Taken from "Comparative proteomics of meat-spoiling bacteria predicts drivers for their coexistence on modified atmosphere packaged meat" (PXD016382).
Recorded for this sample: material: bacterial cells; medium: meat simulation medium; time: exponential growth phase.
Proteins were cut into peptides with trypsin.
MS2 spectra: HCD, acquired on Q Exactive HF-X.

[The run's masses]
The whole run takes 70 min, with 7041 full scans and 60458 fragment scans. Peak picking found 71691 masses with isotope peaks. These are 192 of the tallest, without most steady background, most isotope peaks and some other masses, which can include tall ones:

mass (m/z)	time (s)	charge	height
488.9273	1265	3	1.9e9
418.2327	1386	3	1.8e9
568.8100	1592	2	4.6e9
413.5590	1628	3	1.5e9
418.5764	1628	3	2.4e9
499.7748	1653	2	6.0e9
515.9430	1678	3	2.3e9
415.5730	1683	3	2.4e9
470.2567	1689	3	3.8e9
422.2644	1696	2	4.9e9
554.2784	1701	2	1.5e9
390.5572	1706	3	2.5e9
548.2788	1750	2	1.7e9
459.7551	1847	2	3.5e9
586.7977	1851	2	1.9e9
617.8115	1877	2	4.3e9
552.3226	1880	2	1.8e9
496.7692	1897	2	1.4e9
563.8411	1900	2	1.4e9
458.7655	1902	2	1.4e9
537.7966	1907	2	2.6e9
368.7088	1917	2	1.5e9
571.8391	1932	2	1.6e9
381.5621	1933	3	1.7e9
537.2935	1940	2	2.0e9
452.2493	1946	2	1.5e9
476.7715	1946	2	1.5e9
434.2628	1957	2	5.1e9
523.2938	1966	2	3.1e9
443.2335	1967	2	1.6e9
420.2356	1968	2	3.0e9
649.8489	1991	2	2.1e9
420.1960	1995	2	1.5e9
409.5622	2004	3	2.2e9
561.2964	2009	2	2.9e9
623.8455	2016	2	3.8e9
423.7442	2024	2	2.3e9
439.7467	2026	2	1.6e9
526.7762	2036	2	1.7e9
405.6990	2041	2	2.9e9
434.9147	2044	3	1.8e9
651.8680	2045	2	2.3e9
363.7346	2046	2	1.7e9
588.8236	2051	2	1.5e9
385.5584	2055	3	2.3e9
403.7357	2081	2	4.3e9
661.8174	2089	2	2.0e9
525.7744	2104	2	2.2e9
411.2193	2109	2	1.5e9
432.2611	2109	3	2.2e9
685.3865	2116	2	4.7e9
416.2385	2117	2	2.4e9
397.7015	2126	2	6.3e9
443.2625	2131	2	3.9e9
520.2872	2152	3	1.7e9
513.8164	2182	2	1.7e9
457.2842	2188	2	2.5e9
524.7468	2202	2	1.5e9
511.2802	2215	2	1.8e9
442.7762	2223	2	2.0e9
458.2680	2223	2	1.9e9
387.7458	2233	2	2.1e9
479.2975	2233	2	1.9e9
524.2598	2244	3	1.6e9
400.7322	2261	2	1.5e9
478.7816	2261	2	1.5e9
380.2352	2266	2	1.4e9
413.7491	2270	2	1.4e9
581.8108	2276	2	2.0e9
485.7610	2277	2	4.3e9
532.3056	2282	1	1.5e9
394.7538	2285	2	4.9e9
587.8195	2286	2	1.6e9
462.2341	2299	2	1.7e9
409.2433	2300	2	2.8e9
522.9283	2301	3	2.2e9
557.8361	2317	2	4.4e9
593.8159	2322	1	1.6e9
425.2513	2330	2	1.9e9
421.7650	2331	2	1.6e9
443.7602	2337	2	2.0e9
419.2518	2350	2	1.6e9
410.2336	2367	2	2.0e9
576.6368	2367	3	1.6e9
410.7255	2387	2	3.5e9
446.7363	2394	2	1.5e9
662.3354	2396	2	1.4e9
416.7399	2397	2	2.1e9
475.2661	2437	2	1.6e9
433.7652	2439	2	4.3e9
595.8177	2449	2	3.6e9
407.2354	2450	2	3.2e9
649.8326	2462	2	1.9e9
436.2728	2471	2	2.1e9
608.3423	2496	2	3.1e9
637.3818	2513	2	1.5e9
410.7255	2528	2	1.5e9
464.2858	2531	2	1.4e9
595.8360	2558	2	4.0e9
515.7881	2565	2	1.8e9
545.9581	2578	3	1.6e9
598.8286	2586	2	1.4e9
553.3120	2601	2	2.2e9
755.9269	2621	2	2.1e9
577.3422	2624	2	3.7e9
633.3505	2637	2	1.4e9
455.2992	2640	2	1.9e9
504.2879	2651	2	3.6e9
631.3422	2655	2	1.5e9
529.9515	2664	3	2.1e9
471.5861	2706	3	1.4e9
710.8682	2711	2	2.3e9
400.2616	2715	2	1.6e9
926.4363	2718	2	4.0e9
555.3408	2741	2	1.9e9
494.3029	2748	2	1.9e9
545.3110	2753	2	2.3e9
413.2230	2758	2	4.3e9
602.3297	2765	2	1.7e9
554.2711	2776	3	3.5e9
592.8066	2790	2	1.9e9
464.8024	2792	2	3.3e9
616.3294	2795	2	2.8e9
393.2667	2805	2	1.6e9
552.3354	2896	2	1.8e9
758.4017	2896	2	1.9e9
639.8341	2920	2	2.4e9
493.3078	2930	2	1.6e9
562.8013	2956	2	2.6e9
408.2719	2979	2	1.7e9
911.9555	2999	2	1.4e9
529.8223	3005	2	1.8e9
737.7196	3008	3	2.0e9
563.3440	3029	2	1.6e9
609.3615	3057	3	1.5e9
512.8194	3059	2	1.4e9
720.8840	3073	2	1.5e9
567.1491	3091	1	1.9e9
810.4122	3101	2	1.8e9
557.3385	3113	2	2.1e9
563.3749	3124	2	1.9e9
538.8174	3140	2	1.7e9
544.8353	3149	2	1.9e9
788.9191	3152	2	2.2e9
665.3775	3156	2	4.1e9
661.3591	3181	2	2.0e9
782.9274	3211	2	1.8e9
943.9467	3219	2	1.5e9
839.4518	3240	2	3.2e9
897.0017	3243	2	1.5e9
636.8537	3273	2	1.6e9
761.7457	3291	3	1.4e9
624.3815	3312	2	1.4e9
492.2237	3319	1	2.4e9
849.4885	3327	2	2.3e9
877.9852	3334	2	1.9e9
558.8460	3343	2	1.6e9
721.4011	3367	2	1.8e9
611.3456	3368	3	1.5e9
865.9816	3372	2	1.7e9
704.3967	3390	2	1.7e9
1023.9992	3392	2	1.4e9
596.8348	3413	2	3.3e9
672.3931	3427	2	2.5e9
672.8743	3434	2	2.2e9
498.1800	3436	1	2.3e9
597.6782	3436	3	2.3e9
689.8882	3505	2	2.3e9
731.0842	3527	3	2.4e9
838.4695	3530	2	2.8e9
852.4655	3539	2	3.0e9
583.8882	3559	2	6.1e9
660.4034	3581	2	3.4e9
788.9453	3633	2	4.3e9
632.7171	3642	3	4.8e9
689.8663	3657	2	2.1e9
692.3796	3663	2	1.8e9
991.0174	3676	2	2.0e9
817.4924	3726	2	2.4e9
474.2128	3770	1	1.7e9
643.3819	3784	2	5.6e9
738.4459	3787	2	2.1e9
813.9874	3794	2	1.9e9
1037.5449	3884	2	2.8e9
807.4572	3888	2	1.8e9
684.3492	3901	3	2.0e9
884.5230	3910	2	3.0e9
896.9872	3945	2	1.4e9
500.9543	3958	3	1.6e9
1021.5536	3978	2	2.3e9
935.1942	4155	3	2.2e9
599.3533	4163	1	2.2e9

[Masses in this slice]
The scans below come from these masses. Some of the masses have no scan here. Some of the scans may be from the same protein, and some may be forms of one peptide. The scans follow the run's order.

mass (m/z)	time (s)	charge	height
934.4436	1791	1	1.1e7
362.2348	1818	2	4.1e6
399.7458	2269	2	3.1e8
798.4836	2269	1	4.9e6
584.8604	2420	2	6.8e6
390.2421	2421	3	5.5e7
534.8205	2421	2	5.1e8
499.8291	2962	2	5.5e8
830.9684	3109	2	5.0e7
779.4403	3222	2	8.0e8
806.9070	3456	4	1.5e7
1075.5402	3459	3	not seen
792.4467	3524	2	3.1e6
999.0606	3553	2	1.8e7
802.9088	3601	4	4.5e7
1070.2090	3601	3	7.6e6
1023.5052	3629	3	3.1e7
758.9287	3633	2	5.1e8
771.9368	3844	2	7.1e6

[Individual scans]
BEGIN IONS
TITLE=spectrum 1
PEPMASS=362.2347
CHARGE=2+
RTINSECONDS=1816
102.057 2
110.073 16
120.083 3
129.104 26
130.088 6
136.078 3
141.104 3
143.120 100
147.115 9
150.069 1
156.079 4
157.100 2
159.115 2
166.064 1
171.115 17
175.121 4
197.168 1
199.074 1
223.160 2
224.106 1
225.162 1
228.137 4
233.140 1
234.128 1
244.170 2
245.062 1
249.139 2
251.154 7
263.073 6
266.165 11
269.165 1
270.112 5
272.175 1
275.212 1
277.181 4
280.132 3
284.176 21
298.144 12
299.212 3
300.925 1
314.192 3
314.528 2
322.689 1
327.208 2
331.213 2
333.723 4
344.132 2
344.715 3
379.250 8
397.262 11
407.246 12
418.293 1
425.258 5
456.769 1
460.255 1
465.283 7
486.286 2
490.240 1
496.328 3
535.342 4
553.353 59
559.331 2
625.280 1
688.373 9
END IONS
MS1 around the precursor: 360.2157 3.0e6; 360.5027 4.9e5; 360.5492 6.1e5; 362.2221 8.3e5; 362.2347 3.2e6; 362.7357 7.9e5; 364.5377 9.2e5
Interpreted peaks:
- y1, 147.115
- y2, 284.176
- y3, 397.262
- y4, 496.328
- y5, 553.353
- y5²⁺, 277.181
- y6²⁺, 333.723
- b2, 171.115
- b3, 228.137
- b4, 327.208
- y1-H2O, 129.104
- y1-NH3, 130.088
- y2-H2O, 266.165
- y3-H2O, 379.250
- a2, 143.120
- a4, 299.212
- internal-GV, 157.100
- internal-IH-CO, 223.160
- internal-IH, 251.154
- internal-GVIH, 407.246
- imm. H, 110.073
Candidate: GLGVIHK
Match confidence: almost certain
Protein: Inosine-5'-monophosphate dehydrogenase (guaB, A0A1D2KFH5)

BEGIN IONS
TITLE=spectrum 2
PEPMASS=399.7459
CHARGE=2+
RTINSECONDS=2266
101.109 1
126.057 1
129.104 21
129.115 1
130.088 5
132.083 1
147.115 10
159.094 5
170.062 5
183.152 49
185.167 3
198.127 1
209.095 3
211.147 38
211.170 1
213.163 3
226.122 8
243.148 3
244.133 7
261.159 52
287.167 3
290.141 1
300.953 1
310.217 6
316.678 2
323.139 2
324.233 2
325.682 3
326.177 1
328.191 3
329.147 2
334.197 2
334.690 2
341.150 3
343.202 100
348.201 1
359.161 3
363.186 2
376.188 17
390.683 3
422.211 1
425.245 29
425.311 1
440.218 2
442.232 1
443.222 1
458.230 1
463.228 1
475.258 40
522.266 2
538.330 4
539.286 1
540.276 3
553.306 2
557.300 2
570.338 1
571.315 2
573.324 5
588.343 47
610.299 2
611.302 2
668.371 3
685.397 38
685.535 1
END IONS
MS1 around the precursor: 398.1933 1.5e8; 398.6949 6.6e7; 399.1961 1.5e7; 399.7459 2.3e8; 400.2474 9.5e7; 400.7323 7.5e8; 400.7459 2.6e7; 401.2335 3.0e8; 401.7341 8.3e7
Interpreted peaks:
- y1, 147.115
- y2, 261.159
- y3, 376.188
- y4, 475.258
- y5, 588.343
- y6, 685.397
- y6²⁺, 343.202
- b2, 211.147
- b3, 324.233
- b5, 538.330
- y1-H2O, 129.104
- y1-NH3, 130.088
- y2-H2O, 243.148
- y2-NH3, 244.133
- y3-NH3, 359.161
- y4-NH3, 458.230
- y5-H2O, 570.338
- y5-NH3, 571.315
- y6-NH3, 668.371
- y6-H2O²⁺, 334.197
- y6-NH3²⁺, 334.690
- a2, 183.152
- internal-LV-CO, 185.167
- internal-LV, 213.163
- internal-PLV, 310.217
- internal-LVD, 328.191
- internal-VDN, 329.147
- internal-PLVD, 425.245
- internal-PLVDN, 539.286
- imm. K, 101.109
Candidate: LPLVDNK
Match confidence: almost certain
Protein: Inosine-5'-monophosphate dehydrogenase (guaB, A0A1D2KFH5)

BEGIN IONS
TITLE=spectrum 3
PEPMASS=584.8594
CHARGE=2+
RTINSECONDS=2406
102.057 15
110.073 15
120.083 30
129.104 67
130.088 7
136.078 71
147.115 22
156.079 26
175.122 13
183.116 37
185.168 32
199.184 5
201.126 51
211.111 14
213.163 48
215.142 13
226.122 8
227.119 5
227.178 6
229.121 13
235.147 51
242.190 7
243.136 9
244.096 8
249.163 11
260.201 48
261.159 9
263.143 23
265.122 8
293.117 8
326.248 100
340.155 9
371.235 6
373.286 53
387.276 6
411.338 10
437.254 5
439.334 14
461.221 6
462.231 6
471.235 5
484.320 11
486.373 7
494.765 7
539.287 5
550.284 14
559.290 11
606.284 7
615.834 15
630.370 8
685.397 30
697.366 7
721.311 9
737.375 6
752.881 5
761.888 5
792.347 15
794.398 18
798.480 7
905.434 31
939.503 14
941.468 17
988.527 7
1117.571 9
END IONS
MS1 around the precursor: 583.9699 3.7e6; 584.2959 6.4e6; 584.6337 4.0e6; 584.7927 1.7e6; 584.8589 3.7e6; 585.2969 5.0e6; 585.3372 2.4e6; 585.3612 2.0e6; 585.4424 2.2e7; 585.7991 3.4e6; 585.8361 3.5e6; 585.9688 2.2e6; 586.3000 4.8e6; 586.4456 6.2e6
Relative to scan 2, this peptide measures about 370.23 Da heavier. Shared peaks include that scan's y1, y2 and y6.
Interpreted peaks:
- y1, 147.115
- y2, 261.159
- y6, 685.397
- y7, 798.480
- b2, 243.136
- b3, 371.235
- b4, 484.320
- y1-H2O, 129.104
- y1-NH3, 130.088
- a2, 215.142
- imm. E, 102.057
Candidate: IEKLPLVDNK
Match confidence: highly likely
Protein: Inosine-5'-monophosphate dehydrogenase (guaB, A0A1D2KFH5)

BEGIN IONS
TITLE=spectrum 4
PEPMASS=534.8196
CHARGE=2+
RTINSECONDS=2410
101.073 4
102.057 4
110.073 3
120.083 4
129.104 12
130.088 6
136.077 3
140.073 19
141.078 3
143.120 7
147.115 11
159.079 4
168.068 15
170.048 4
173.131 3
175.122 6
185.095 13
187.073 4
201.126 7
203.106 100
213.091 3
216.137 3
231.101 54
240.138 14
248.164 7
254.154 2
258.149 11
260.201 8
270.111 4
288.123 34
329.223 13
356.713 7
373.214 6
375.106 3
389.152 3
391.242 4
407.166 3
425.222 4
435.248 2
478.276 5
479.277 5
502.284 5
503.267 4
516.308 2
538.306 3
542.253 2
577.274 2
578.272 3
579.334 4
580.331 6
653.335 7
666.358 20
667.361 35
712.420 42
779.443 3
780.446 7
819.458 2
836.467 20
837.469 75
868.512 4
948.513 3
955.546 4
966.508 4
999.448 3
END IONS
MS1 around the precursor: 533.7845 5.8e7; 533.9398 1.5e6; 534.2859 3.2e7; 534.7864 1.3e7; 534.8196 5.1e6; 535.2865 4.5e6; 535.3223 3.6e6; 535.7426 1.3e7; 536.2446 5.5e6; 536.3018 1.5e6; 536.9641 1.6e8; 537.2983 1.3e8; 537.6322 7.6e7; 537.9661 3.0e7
Interpreted peaks:
- y1, 175.122
- y4, 502.284
- y6, 712.420
- y6²⁺, 356.713
- y8, 868.512
- y9, 955.546
- y9²⁺, 478.276
- b2, 201.126
- b3, 258.149
- b3-H2O, 240.138
- a2, 173.131
Candidate: ISGVPIVNNR
Match confidence: almost certain
Protein: Inosine-5'-monophosphate dehydrogenase (guaB, A0A1D2KFH5)
Probable co-eluting peptide: TEGISTSMIK, 2+, precursor 533.79. Ions: y1 147.115, b2 231.101, y2 260.201, b3 288.123, y3 391.242, y6 666.358, y7 779.443, y8 836.467

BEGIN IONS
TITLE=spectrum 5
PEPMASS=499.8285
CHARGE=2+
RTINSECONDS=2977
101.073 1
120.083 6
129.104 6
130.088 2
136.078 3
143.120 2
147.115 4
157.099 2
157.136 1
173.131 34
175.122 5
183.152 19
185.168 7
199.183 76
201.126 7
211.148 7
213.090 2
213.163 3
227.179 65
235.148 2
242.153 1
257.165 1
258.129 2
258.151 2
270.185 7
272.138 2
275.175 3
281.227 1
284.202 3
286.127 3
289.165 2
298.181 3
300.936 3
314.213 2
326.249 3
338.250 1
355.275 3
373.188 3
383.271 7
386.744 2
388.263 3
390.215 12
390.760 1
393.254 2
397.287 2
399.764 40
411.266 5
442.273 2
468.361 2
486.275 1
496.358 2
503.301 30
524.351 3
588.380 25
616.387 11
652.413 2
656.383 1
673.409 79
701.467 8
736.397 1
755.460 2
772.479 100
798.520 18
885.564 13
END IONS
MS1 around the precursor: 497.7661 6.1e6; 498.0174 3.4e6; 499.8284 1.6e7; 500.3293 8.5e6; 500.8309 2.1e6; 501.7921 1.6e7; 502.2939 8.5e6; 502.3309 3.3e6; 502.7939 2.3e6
Interpreted peaks:
- y1, 175.122
- y2, 289.165
- y3, 390.215
- y4, 503.301
- y5, 616.387
- y6, 673.409
- y7, 772.479
- y7²⁺, 386.744
- y8, 885.564
- b2, 227.179
- b3, 326.249
- b4, 383.271
- b5, 496.358
- y2-NH3, 272.138
- y3-NH3, 373.188
- y4-NH3, 486.275
- y6-NH3, 656.383
- a2, 199.183
- a4, 355.275
- a5, 468.361
- internal-VG-CO, 129.104
- internal-VG, 157.099
- internal-LV-CO, 185.168
- internal-LV, 213.163
- internal-LVG, 270.185
- internal-GIL, 284.202
- internal-ILTN, 442.273
Candidate: ILVGILTNR
Match confidence: about even
Lower-ranked matches: ILVGIITNR - about even
Protein: Inosine-5'-monophosphate dehydrogenase (guaB, A0A1D2KFH5)

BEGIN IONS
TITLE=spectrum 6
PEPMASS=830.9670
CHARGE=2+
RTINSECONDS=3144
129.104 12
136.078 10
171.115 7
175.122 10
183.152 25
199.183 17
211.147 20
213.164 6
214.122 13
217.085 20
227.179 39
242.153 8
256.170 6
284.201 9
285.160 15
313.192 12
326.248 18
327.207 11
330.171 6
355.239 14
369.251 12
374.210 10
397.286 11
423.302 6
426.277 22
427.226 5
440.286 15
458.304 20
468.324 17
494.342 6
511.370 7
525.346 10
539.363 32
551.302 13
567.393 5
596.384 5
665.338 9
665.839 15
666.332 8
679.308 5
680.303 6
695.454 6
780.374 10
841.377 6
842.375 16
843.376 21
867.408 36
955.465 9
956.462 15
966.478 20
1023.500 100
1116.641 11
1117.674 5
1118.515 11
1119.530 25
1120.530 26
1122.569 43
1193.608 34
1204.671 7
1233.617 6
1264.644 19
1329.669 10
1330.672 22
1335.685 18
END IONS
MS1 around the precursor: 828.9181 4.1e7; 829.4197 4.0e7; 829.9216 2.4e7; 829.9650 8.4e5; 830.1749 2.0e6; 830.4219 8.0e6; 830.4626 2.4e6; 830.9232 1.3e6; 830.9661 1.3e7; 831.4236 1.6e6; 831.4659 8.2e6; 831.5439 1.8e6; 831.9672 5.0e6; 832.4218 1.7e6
Interpreted peaks:
- y1, 175.122
- y4, 551.302
- y5, 666.332
- y6, 780.374
- y7, 867.408
- y8, 966.478
- y9, 1023.500
- y10, 1122.569
- y11, 1193.608
- y12, 1264.644
- y13, 1335.685
- b2, 227.179
- b3, 326.248
- b4, 397.286
- b5, 468.324
- b6, 539.363
- b8, 695.454
- a2, 199.183
- a6, 511.370
- internal-VA, 171.115
- internal-LV, 213.164
- internal-AAA, 214.122
- internal-DT, 217.085
- internal-VAA, 242.153
- internal-VGV, 256.170
- internal-LVA, 284.201
- internal-VAAA, 313.192
- internal-AVGV, 327.207
- internal-LVAA, 355.239
Candidate: LLVAAAVGVSNDTFQR
Match confidence: almost certain
Protein: Inosine-5'-monophosphate dehydrogenase (guaB, A0A1D2KFH5)

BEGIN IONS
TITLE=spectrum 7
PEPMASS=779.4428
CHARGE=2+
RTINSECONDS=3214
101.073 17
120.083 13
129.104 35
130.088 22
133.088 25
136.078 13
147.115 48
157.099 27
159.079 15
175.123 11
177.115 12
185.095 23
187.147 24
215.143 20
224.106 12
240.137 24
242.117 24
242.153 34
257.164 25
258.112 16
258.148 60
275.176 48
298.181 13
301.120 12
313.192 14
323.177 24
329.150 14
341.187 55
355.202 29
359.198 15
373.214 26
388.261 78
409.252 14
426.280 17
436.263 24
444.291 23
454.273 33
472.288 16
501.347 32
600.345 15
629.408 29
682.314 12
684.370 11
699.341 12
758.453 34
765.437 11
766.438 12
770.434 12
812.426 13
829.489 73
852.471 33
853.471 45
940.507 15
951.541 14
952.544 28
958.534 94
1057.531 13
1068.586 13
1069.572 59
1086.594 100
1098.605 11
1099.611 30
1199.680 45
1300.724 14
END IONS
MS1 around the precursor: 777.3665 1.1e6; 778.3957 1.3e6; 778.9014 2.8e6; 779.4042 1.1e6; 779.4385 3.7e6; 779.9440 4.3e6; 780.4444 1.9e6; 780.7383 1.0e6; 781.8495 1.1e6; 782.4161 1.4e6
Interpreted peaks:
- y1, 147.115
- y2, 275.176
- y3, 388.261
- y4, 501.347
- y5, 629.408
- y6, 758.453
- y7, 829.489
- y8, 958.534
- y9, 1086.594
- y10, 1199.680
- y11, 1300.724
- b2, 157.099
- b3, 258.148
- b4, 359.198
- b5, 472.288
- b6, 600.345
- b10, 1057.531
- y1-NH3, 130.088
- y2-H2O, 257.164
- y9-H2O, 1068.586
- y9-NH3, 1069.572
- b3-H2O, 240.137
- b4-H2O, 341.187
- b5-H2O, 454.273
- a2, 129.104
- a5, 444.291
- precursor-H2O²⁺, 770.434
- internal-TL-CO, 187.147
- internal-TL, 215.143
- internal-LQ, 242.153
- internal-QE, 258.112
- internal-QEA, 329.150
- internal-GTTL, 373.214
- imm. Q, 101.073
Candidate: VGTTLQEAEQILQK
Match confidence: almost certain
Protein: Inosine-5'-monophosphate dehydrogenase (guaB, A0A1D2KFH5)
Probable co-eluting peptide: SADGQFVSGGSILYR, 2+, precursor 778.90. Ions: b2 159.079, y1 175.123, y7 765.437, y8 852.471, y9 951.541, y10 1098.605

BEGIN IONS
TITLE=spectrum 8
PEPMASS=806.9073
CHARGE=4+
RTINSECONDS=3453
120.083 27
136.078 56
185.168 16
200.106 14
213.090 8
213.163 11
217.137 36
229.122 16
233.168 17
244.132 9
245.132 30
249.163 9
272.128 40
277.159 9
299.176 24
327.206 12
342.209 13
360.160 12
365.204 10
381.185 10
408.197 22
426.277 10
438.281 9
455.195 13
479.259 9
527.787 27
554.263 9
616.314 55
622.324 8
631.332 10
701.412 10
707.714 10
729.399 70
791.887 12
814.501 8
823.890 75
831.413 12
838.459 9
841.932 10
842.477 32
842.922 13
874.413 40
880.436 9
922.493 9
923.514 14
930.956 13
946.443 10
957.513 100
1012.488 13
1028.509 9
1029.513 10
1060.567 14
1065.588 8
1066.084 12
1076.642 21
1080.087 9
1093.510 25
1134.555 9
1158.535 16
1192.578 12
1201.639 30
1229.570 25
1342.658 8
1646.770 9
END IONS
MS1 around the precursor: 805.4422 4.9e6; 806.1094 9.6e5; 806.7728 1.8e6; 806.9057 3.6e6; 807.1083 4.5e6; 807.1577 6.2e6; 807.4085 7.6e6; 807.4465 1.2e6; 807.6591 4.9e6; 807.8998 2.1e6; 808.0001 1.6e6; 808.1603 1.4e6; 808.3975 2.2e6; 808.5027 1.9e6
Interpreted peaks:
- y3, 381.185
- y5, 631.332
- y7, 831.413
- y8, 946.443
- y9, 1093.510
- y10, 1192.578
- y14, 1646.770
- y14²⁺, 823.890
- y15²⁺, 874.413
- y16²⁺, 930.956
- y17²⁺, 1012.488
- y19²⁺, 1134.555
- b6, 616.314
- b7, 729.399
- b7²⁺, 365.204
- b8, 842.477
- b9, 957.513
- b9²⁺, 479.259
- b10²⁺, 527.787
- b11, 1201.639
- y9-CH4SO, 1029.513
- y14-CH4SO²⁺, 791.887
- internal-VI-CO, 185.168
- internal-DP, 213.090
- internal-VI, 213.163
- internal-PF-CO, 217.137
- internal-ID, 229.122
- internal-SGV, 244.132
- internal-PF, 245.132
- internal-YL-CO, 249.163
- internal-YL, 277.159
- internal-IID, 342.209
- internal-DPF, 360.160
- internal-PFY, 408.197
- internal-PDNQ, 455.195
- internal-PDNQV, 554.263
- imm. F, 120.083
- imm. Y, 136.078
Candidate: RSESGVIIDPFYLTPDNQVFDAEHLM(+15.99)SK
Match confidence: almost certain
Protein: Inosine-5'-monophosphate dehydrogenase (guaB, A0A1D2KFH5)
Probable co-eluting peptide: DGVIADYDITAAMMK, 2+, precursor 807.39. Ions: b3 272.128, y8 880.436, y10 1158.535, y11 1229.570, y12 1342.658

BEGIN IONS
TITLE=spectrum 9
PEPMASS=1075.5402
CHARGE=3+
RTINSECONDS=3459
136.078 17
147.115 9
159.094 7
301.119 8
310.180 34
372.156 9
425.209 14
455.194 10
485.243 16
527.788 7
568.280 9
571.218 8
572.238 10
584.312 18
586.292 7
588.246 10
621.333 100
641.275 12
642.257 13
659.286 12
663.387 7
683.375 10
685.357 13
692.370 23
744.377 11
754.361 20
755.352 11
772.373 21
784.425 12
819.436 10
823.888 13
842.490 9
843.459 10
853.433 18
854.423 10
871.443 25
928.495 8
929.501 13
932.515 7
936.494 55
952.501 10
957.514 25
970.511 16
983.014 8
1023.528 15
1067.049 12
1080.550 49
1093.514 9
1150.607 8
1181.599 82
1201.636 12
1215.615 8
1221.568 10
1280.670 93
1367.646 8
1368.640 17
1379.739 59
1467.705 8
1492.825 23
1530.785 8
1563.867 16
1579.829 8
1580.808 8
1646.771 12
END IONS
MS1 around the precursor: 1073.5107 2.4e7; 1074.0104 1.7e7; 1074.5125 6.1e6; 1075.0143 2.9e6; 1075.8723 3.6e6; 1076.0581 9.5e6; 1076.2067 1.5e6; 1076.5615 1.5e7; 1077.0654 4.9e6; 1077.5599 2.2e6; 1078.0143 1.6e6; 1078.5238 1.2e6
Same neutral mass as scan 8, at another charge and at about the same time. Shared peaks include that scan's b8, b9, b10²⁺, b11, y9, y14 and y14²⁺.
Interpreted peaks:
- y1, 147.115
- y9, 1093.514
- y14, 1646.771
- y14²⁺, 823.888
- b8, 842.490
- b9, 957.514
- b10²⁺, 527.788
- b11, 1201.636
- imm. Y, 136.078
Candidate: RSESGVIIDPFYLTPDNQVFDAEHLM(+15.99)SK
Match confidence: about even
Protein: Inosine-5'-monophosphate dehydrogenase (guaB, A0A1D2KFH5), if the peptide is right

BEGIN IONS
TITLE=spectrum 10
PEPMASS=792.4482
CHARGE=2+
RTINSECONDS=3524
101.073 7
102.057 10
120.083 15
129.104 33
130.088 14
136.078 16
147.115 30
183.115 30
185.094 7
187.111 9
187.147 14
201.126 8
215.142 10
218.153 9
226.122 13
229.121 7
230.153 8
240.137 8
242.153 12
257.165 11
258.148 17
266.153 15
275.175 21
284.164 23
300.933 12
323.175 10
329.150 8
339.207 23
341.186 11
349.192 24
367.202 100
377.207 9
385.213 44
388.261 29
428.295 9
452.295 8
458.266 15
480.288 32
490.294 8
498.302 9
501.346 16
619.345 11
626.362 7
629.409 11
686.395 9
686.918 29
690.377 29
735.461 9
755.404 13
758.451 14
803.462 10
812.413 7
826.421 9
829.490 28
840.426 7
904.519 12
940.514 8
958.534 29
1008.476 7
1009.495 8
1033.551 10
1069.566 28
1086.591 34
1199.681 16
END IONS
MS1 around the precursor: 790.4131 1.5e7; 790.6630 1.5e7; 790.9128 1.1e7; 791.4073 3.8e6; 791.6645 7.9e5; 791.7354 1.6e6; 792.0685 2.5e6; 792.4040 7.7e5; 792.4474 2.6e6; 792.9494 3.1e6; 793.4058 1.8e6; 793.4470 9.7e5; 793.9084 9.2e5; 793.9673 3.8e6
Against scan 7, this peptide measures about 26.01 Da heavier. Shared peaks include scan 7's y3, y4, y5, y6, y7, y8, y9 and y10. Shifted by that mass: scan 7's b2 to 183.115, b3 to 284.164, b4 to 385.213, b5 to 498.302, b6 to 626.362.
Interpreted peaks:
- y1, 147.115
- y2, 275.175
- y3, 388.261
- y4, 501.346
- y5, 629.409
- y6, 758.451
- y7, 829.490
- y8, 958.534
- y9, 1086.591
- y10, 1199.681
- b2, 183.115
- b3, 284.164
- b4, 385.213
- b5, 498.302
- b6, 626.362
- b7, 755.404
- y1-H2O, 129.104
- y1-NH3, 130.088
- y2-H2O, 257.165
- y2-NH3, 258.148
- y8-H2O, 940.514
- y9-NH3, 1069.566
- b3-H2O, 266.153
- b4-H2O, 367.202
- b5-H2O, 480.288
- internal-TL-CO, 187.147
- internal-TL, 215.142
- internal-LQ, 242.153
- internal-QEA, 329.150
- imm. Q, 101.073
- imm. E, 102.057
Candidate: (+26.02)-VGTTLQEAEQILQK
Match confidence: highly likely
Protein: Inosine-5'-monophosphate dehydrogenase (guaB, A0A1D2KFH5)

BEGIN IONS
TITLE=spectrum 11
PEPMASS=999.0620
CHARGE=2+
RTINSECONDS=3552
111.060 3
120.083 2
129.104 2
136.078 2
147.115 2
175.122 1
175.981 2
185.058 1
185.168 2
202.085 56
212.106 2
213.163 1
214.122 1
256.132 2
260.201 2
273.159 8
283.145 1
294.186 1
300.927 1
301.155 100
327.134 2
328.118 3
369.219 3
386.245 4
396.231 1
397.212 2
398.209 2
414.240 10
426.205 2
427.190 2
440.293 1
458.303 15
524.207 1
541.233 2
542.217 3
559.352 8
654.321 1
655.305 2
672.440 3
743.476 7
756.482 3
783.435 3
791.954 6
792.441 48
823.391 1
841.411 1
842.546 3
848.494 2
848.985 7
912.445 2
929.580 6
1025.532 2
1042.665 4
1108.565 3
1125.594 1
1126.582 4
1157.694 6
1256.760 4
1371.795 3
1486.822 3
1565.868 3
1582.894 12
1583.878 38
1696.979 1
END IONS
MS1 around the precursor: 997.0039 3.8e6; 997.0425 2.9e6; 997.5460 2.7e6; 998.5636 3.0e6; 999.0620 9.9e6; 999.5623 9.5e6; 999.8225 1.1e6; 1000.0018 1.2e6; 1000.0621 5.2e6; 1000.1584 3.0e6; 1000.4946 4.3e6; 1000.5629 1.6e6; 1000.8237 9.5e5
Interpreted peaks:
- y1, 147.115
- y2, 260.201
- y4, 458.303
- y5, 559.352
- y6, 672.440
- y7, 743.476
- y8, 842.546
- y9, 929.580
- y10, 1042.665
- y11, 1157.694
- y12, 1256.760
- y13, 1371.795
- y14, 1486.822
- y15, 1583.878
- y15²⁺, 792.441
- y16²⁺, 848.985
- b2, 202.085
- b3, 301.155
- b4, 414.240
- y1-H2O, 129.104
- y4-H2O, 440.293
- y15-H2O, 1565.868
- y15-H2O²⁺, 783.435
- b2-NH3, 185.058
- b3-H2O, 283.145
- b4-H2O, 396.231
- b4-NH3, 397.212
- b8-NH3, 823.391
- a3, 273.159
- a4, 386.245
- internal-VL-CO, 185.168
- internal-VL, 213.163
- internal-NV, 214.122
- internal-PN(+0.98)D, 328.118
- internal-PN(+0.98)DV, 427.190
- internal-PN(+0.98)DVD, 542.217
- internal-PN(+0.98)DVDL, 655.305
Candidate: SNVLPN(+0.98)DVDLSVALTPTLK
Match confidence: almost certain
Protein: Inosine-5'-monophosphate dehydrogenase (guaB, A0A1D2KFH5)

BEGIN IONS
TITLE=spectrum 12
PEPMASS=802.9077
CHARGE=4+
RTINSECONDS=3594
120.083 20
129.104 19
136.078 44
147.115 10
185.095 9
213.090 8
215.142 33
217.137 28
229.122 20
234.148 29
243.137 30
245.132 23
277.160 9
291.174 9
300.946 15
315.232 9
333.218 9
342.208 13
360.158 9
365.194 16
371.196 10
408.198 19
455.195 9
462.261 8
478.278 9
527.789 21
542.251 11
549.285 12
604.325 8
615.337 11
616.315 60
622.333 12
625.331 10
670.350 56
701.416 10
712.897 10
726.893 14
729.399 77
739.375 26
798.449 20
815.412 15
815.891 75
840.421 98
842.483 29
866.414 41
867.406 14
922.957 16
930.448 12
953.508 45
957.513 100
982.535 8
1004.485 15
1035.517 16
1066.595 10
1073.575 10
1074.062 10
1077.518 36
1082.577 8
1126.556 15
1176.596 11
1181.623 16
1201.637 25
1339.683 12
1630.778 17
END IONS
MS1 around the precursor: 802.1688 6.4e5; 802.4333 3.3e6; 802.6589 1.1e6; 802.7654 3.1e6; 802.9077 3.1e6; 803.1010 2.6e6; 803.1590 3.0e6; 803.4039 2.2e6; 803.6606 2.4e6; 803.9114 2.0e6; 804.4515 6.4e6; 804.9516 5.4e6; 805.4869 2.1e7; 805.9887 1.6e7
Against scan 8, this peptide measures about 16.00 Da lighter. Shared peaks include that scan's b6, b7, b8, b9, b10²⁺ and b11. Moved by the same mass: scan 8's y3 to 365.194, y5 to 615.337, y7 to 815.412, y8 to 930.448, y9 to 1077.518.
Interpreted peaks:
- y1, 147.115
- y2, 234.148
- y3, 365.194
- y4, 478.278
- y5, 615.337
- y7, 815.412
- y8, 930.448
- y9, 1077.518
- y10, 1176.596
- y14, 1630.778
- y14²⁺, 815.891
- y15²⁺, 866.414
- y16²⁺, 922.957
- y17²⁺, 1004.485
- y19²⁺, 1126.556
- b6, 616.315
- b7, 729.399
- b8, 842.483
- b9, 957.513
- b10²⁺, 527.789
- b11, 1201.637
- y1-H2O, 129.104
- internal-DP-CO, 185.095
- internal-DP, 213.090
- internal-LT, 215.142
- internal-PF-CO, 217.137
- internal-ID, 229.122
- internal-PF, 245.132
- internal-YL, 277.160
- internal-IID, 342.208
- internal-DPF, 360.158
- internal-PFY, 408.198
- internal-PDNQ, 455.195
- internal-PFYLT, 622.333
- imm. F, 120.083
- imm. Y, 136.078
Candidate: RSESGVIIDPFYLTPDNQVFDAEHLMSK
Match confidence: almost certain
Protein: Inosine-5'-monophosphate dehydrogenase (guaB, A0A1D2KFH5)

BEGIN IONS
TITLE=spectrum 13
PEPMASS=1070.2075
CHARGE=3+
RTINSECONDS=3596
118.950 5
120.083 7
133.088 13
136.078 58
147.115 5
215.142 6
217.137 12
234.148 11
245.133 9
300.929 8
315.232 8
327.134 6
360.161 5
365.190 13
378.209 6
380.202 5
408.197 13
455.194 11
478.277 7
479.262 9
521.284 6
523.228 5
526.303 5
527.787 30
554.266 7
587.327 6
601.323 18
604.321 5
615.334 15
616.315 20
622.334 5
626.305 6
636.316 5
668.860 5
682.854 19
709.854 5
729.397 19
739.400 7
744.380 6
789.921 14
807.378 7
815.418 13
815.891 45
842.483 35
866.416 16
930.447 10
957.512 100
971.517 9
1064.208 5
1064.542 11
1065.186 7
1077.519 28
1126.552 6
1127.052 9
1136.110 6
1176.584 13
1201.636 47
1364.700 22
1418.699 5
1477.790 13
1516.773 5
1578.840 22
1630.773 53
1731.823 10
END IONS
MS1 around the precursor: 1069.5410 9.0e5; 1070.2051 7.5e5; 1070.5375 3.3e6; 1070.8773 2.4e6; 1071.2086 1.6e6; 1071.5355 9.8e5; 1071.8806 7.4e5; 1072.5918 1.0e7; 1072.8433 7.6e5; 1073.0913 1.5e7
Same neutral mass as scan 12, at another charge and at about the same time. The peaks in common include scan 12's y7, y8, y9, y10, y14, y14²⁺, y15²⁺ and y19²⁺.
Interpreted peaks:
- y1, 147.115
- y2, 234.148
- y3, 365.190
- y4, 478.277
- y5, 615.334
- y6, 744.380
- y7, 815.418
- y8, 930.447
- y9, 1077.519
- y10, 1176.584
- y12, 1418.699
- y12²⁺, 709.854
- y14, 1630.773
- y14²⁺, 815.891
- y15, 1731.823
- y15²⁺, 866.416
- y19²⁺, 1126.552
- b6, 616.315
- b7, 729.397
- b8, 842.483
- b9, 957.512
- b9²⁺, 479.262
- b10²⁺, 527.787
- b11, 1201.636
- b11²⁺, 601.323
- b12, 1364.700
- b12²⁺, 682.854
- b13, 1477.790
- b13²⁺, 739.400
- b14, 1578.840
- b14²⁺, 789.921
- y14-NH3²⁺, 807.378
- precursor-H2O³⁺, 1064.208
- internal-LT, 215.142
- internal-PF-CO, 217.137
- internal-PF, 245.133
- internal-PDN, 327.134
- internal-DPF, 360.161
- internal-YLT, 378.209
- internal-PFY, 408.197
- internal-PDNQ, 455.194
- internal-PFYL, 521.284
- internal-DPFY, 523.228
- internal-PDNQV, 554.266
- internal-PFYLT, 622.334
- imm. F, 120.083
- imm. Y, 136.078
- precursor-H2O³⁺ isotope, 1064.542
- y19²⁺ isotope, 1127.052
Candidate: RSESGVIIDPFYLTPDNQVFDAEHLMSK
Match confidence: almost certain
Protein: Inosine-5'-monophosphate dehydrogenase (guaB, A0A1D2KFH5)

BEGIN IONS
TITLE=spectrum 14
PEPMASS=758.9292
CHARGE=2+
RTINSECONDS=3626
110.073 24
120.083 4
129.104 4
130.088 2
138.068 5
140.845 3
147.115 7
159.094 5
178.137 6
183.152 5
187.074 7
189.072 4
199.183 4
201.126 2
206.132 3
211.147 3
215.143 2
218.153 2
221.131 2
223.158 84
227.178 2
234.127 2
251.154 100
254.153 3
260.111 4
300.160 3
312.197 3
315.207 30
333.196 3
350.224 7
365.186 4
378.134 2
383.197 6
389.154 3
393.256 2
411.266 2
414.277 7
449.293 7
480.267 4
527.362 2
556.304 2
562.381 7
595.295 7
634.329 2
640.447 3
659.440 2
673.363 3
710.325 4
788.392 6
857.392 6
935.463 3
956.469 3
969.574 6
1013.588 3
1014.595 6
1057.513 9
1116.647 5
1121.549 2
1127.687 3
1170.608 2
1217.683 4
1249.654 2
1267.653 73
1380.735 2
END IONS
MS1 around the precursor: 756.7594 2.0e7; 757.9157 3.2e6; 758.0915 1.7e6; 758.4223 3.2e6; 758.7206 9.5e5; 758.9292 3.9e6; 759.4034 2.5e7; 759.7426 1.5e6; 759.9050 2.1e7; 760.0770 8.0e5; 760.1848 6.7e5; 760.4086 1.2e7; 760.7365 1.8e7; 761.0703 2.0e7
Interpreted peaks:
- y1, 147.115
- y2, 218.153
- y3, 315.207
- y4, 414.277
- y5, 527.362
- y6, 640.447
- y9, 969.574
- y10, 1116.647
- b2, 187.074
- b3, 300.160
- y1-H2O, 129.104
- y1-NH3, 130.088
- y2-NH3, 201.126
- b4-H2O, 383.197
- imm. F, 120.083
Candidate: EGLTFDDVLLVPAK
Match confidence: almost certain
Protein: Inosine-5'-monophosphate dehydrogenase (guaB, A0A1D2KFH5)
Probable co-eluting peptide: HLPITVFDDFWK, 2+, precursor 759.40. Ions: b2 251.154, y2 333.196, y3 480.267, y4 595.295, y5 710.325, y6 857.392, y7 956.469, y8 1057.513, y10 1267.653, y11 1380.735

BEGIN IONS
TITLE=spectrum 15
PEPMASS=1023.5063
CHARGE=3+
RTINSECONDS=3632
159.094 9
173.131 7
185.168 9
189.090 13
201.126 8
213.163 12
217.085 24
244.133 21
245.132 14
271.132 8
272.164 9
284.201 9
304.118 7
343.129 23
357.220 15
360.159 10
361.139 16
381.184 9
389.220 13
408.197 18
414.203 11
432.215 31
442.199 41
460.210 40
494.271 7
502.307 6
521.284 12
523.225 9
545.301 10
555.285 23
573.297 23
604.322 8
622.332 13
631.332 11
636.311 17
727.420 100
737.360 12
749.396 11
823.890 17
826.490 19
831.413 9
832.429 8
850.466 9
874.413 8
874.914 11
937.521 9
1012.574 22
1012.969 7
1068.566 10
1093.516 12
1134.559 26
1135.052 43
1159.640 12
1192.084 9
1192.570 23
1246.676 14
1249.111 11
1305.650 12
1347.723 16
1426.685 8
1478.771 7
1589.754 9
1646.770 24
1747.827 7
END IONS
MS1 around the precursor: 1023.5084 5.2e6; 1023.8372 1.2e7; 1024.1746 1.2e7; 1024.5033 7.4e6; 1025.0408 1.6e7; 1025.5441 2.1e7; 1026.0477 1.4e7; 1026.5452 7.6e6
Compared with scan 8, the neutral mass is about 156.10 Da lighter. The peaks in common include scan 8's y5, y7, y9, y10, y14, y14²⁺, y15²⁺ and y19²⁺. Shifted by that mass: that scan's b6 to 460.210 (b5 here), b7 to 573.297 (b6 here).
Interpreted peaks:
- y3, 381.184
- y4, 494.271
- y5, 631.332
- y7, 831.413
- y9, 1093.516
- y10, 1192.570
- y14, 1646.770
- y14²⁺, 823.890
- y15, 1747.827
- y15²⁺, 874.413
- y19²⁺, 1134.559
- b2, 217.085
- b3, 304.118
- b4, 361.139
- b5, 460.210
- b6, 573.297
- b4-H2O, 343.129
- b5-H2O, 442.199
- b6-H2O, 555.285
- a2, 189.090
- a5, 432.215
- a6, 545.301
- internal-SGV, 244.133
- internal-SGVI, 357.220
- internal-DPF, 360.159
- internal-PFY, 408.197
- internal-PFYL, 521.284
- internal-DPFY, 523.225
- internal-PFYLT, 622.332
- y15²⁺ isotope, 874.914
- y19²⁺ isotope, 1135.052
Candidate: SESGVIIDPFYLTPDNQVFDAEHLM(+15.99)SK
Match confidence: almost certain
Protein: Inosine-5'-monophosphate dehydrogenase (guaB, A0A1D2KFH5)
Probable co-eluting peptide: TVAWYDNEMSYTAQLVR, 2+, precursor 1024.00. Ions: b2 201.126, b3 272.164, y8 937.521, y9 1068.566, y12 1426.685, y13 1589.754

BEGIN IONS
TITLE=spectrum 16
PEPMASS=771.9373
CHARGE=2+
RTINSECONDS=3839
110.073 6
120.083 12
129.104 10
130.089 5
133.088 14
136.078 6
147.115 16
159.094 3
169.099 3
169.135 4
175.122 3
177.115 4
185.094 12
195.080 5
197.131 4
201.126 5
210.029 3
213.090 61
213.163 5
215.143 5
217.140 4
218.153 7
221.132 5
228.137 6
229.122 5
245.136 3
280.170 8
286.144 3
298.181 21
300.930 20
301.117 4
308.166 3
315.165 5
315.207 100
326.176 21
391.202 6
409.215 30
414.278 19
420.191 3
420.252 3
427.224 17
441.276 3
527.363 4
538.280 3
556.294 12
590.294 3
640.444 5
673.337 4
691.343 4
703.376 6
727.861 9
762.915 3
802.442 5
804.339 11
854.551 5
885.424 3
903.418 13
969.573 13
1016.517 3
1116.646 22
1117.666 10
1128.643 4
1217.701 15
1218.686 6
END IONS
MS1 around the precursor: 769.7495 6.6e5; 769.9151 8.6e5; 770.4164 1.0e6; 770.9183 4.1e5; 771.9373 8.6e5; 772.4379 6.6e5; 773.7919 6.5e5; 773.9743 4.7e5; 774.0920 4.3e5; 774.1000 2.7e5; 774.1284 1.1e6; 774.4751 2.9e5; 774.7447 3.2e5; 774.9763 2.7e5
Relative to scan 14, this peptide measures about 26.02 Da heavier. The peaks in common include that scan's y1, y2, y3, y4, y5, y6, y9 and y10. Shifted by that mass: that scan's b2 to 213.090, b3 to 326.176.
Interpreted peaks:
- y1, 147.115
- y2, 218.153
- y3, 315.207
- y4, 414.278
- y5, 527.363
- y6, 640.444
- y8, 854.551
- y9, 969.573
- y10, 1116.646
- y11, 1217.701
- b2, 213.090
- b3, 326.176
- b4, 427.224
- b7, 804.339
- b8, 903.418
- b9, 1016.517
- y1-H2O, 129.104
- y1-NH3, 130.089
- y2-NH3, 201.126
- b2-H2O, 195.080
- b3-H2O, 308.166
- b4-H2O, 409.215
- b5-H2O, 556.294
- b8-H2O, 885.424
- a2, 185.094
- a3, 298.181
- internal-PA, 169.099
- internal-VP-CO, 169.135
- internal-VP, 197.131
- internal-VL, 213.163
- internal-LT, 215.143
- internal-DVLL, 441.276
- imm. F, 120.083
Candidate: (+26.02)-EGLTFDDVLLVPAK
Match confidence: highly likely
Protein: Inosine-5'-monophosphate dehydrogenase (guaB, A0A1D2KFH5)

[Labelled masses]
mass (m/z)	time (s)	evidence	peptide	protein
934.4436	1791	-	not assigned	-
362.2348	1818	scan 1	GLGVIHK	guaB
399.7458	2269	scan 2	LPLVDNK	guaB
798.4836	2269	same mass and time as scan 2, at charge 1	LPLVDNK	guaB
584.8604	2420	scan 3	IEKLPLVDNK	guaB
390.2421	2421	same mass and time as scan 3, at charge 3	IEKLPLVDNK	guaB
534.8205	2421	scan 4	ISGVPIVNNR	guaB
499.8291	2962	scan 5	ILVGILTNR (I or L uncertain)	guaB
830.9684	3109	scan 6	LLVAAAVGVSNDTFQR	guaB
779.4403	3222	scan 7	VGTTLQEAEQILQK	guaB
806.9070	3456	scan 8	RSESGVIIDPFYLTPDNQVFDAEHLM(+15.99)SK	guaB
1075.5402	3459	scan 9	RSESGVIIDPFYLTPDNQVFDAEHLM(+15.99)SK (uncertain)	guaB, if the peptide is right
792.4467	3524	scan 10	(+26.02)-VGTTLQEAEQILQK	guaB
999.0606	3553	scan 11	SNVLPN(+0.98)DVDLSVALTPTLK	guaB
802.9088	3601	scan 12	RSESGVIIDPFYLTPDNQVFDAEHLMSK	guaB
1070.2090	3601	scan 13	RSESGVIIDPFYLTPDNQVFDAEHLMSK	guaB
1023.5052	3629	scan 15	SESGVIIDPFYLTPDNQVFDAEHLM(+15.99)SK	guaB
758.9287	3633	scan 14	EGLTFDDVLLVPAK	guaB
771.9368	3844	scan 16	(+26.02)-EGLTFDDVLLVPAK	guaB

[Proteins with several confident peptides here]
- Scans 1, 2, 3, 4, 5, 6, 7, 8, 10, 11, 12, 13, 14, 15 and 16: 11 peptides of Inosine-5'-monophosphate dehydrogenase (guaB, A0A1D2KFH5). These scans cover residues 9-41, 68-74, 90-117, 120-129, 133-141, 167-180, 183-192 and 221-236 of its 491 residues. Scan 9 may belong here too.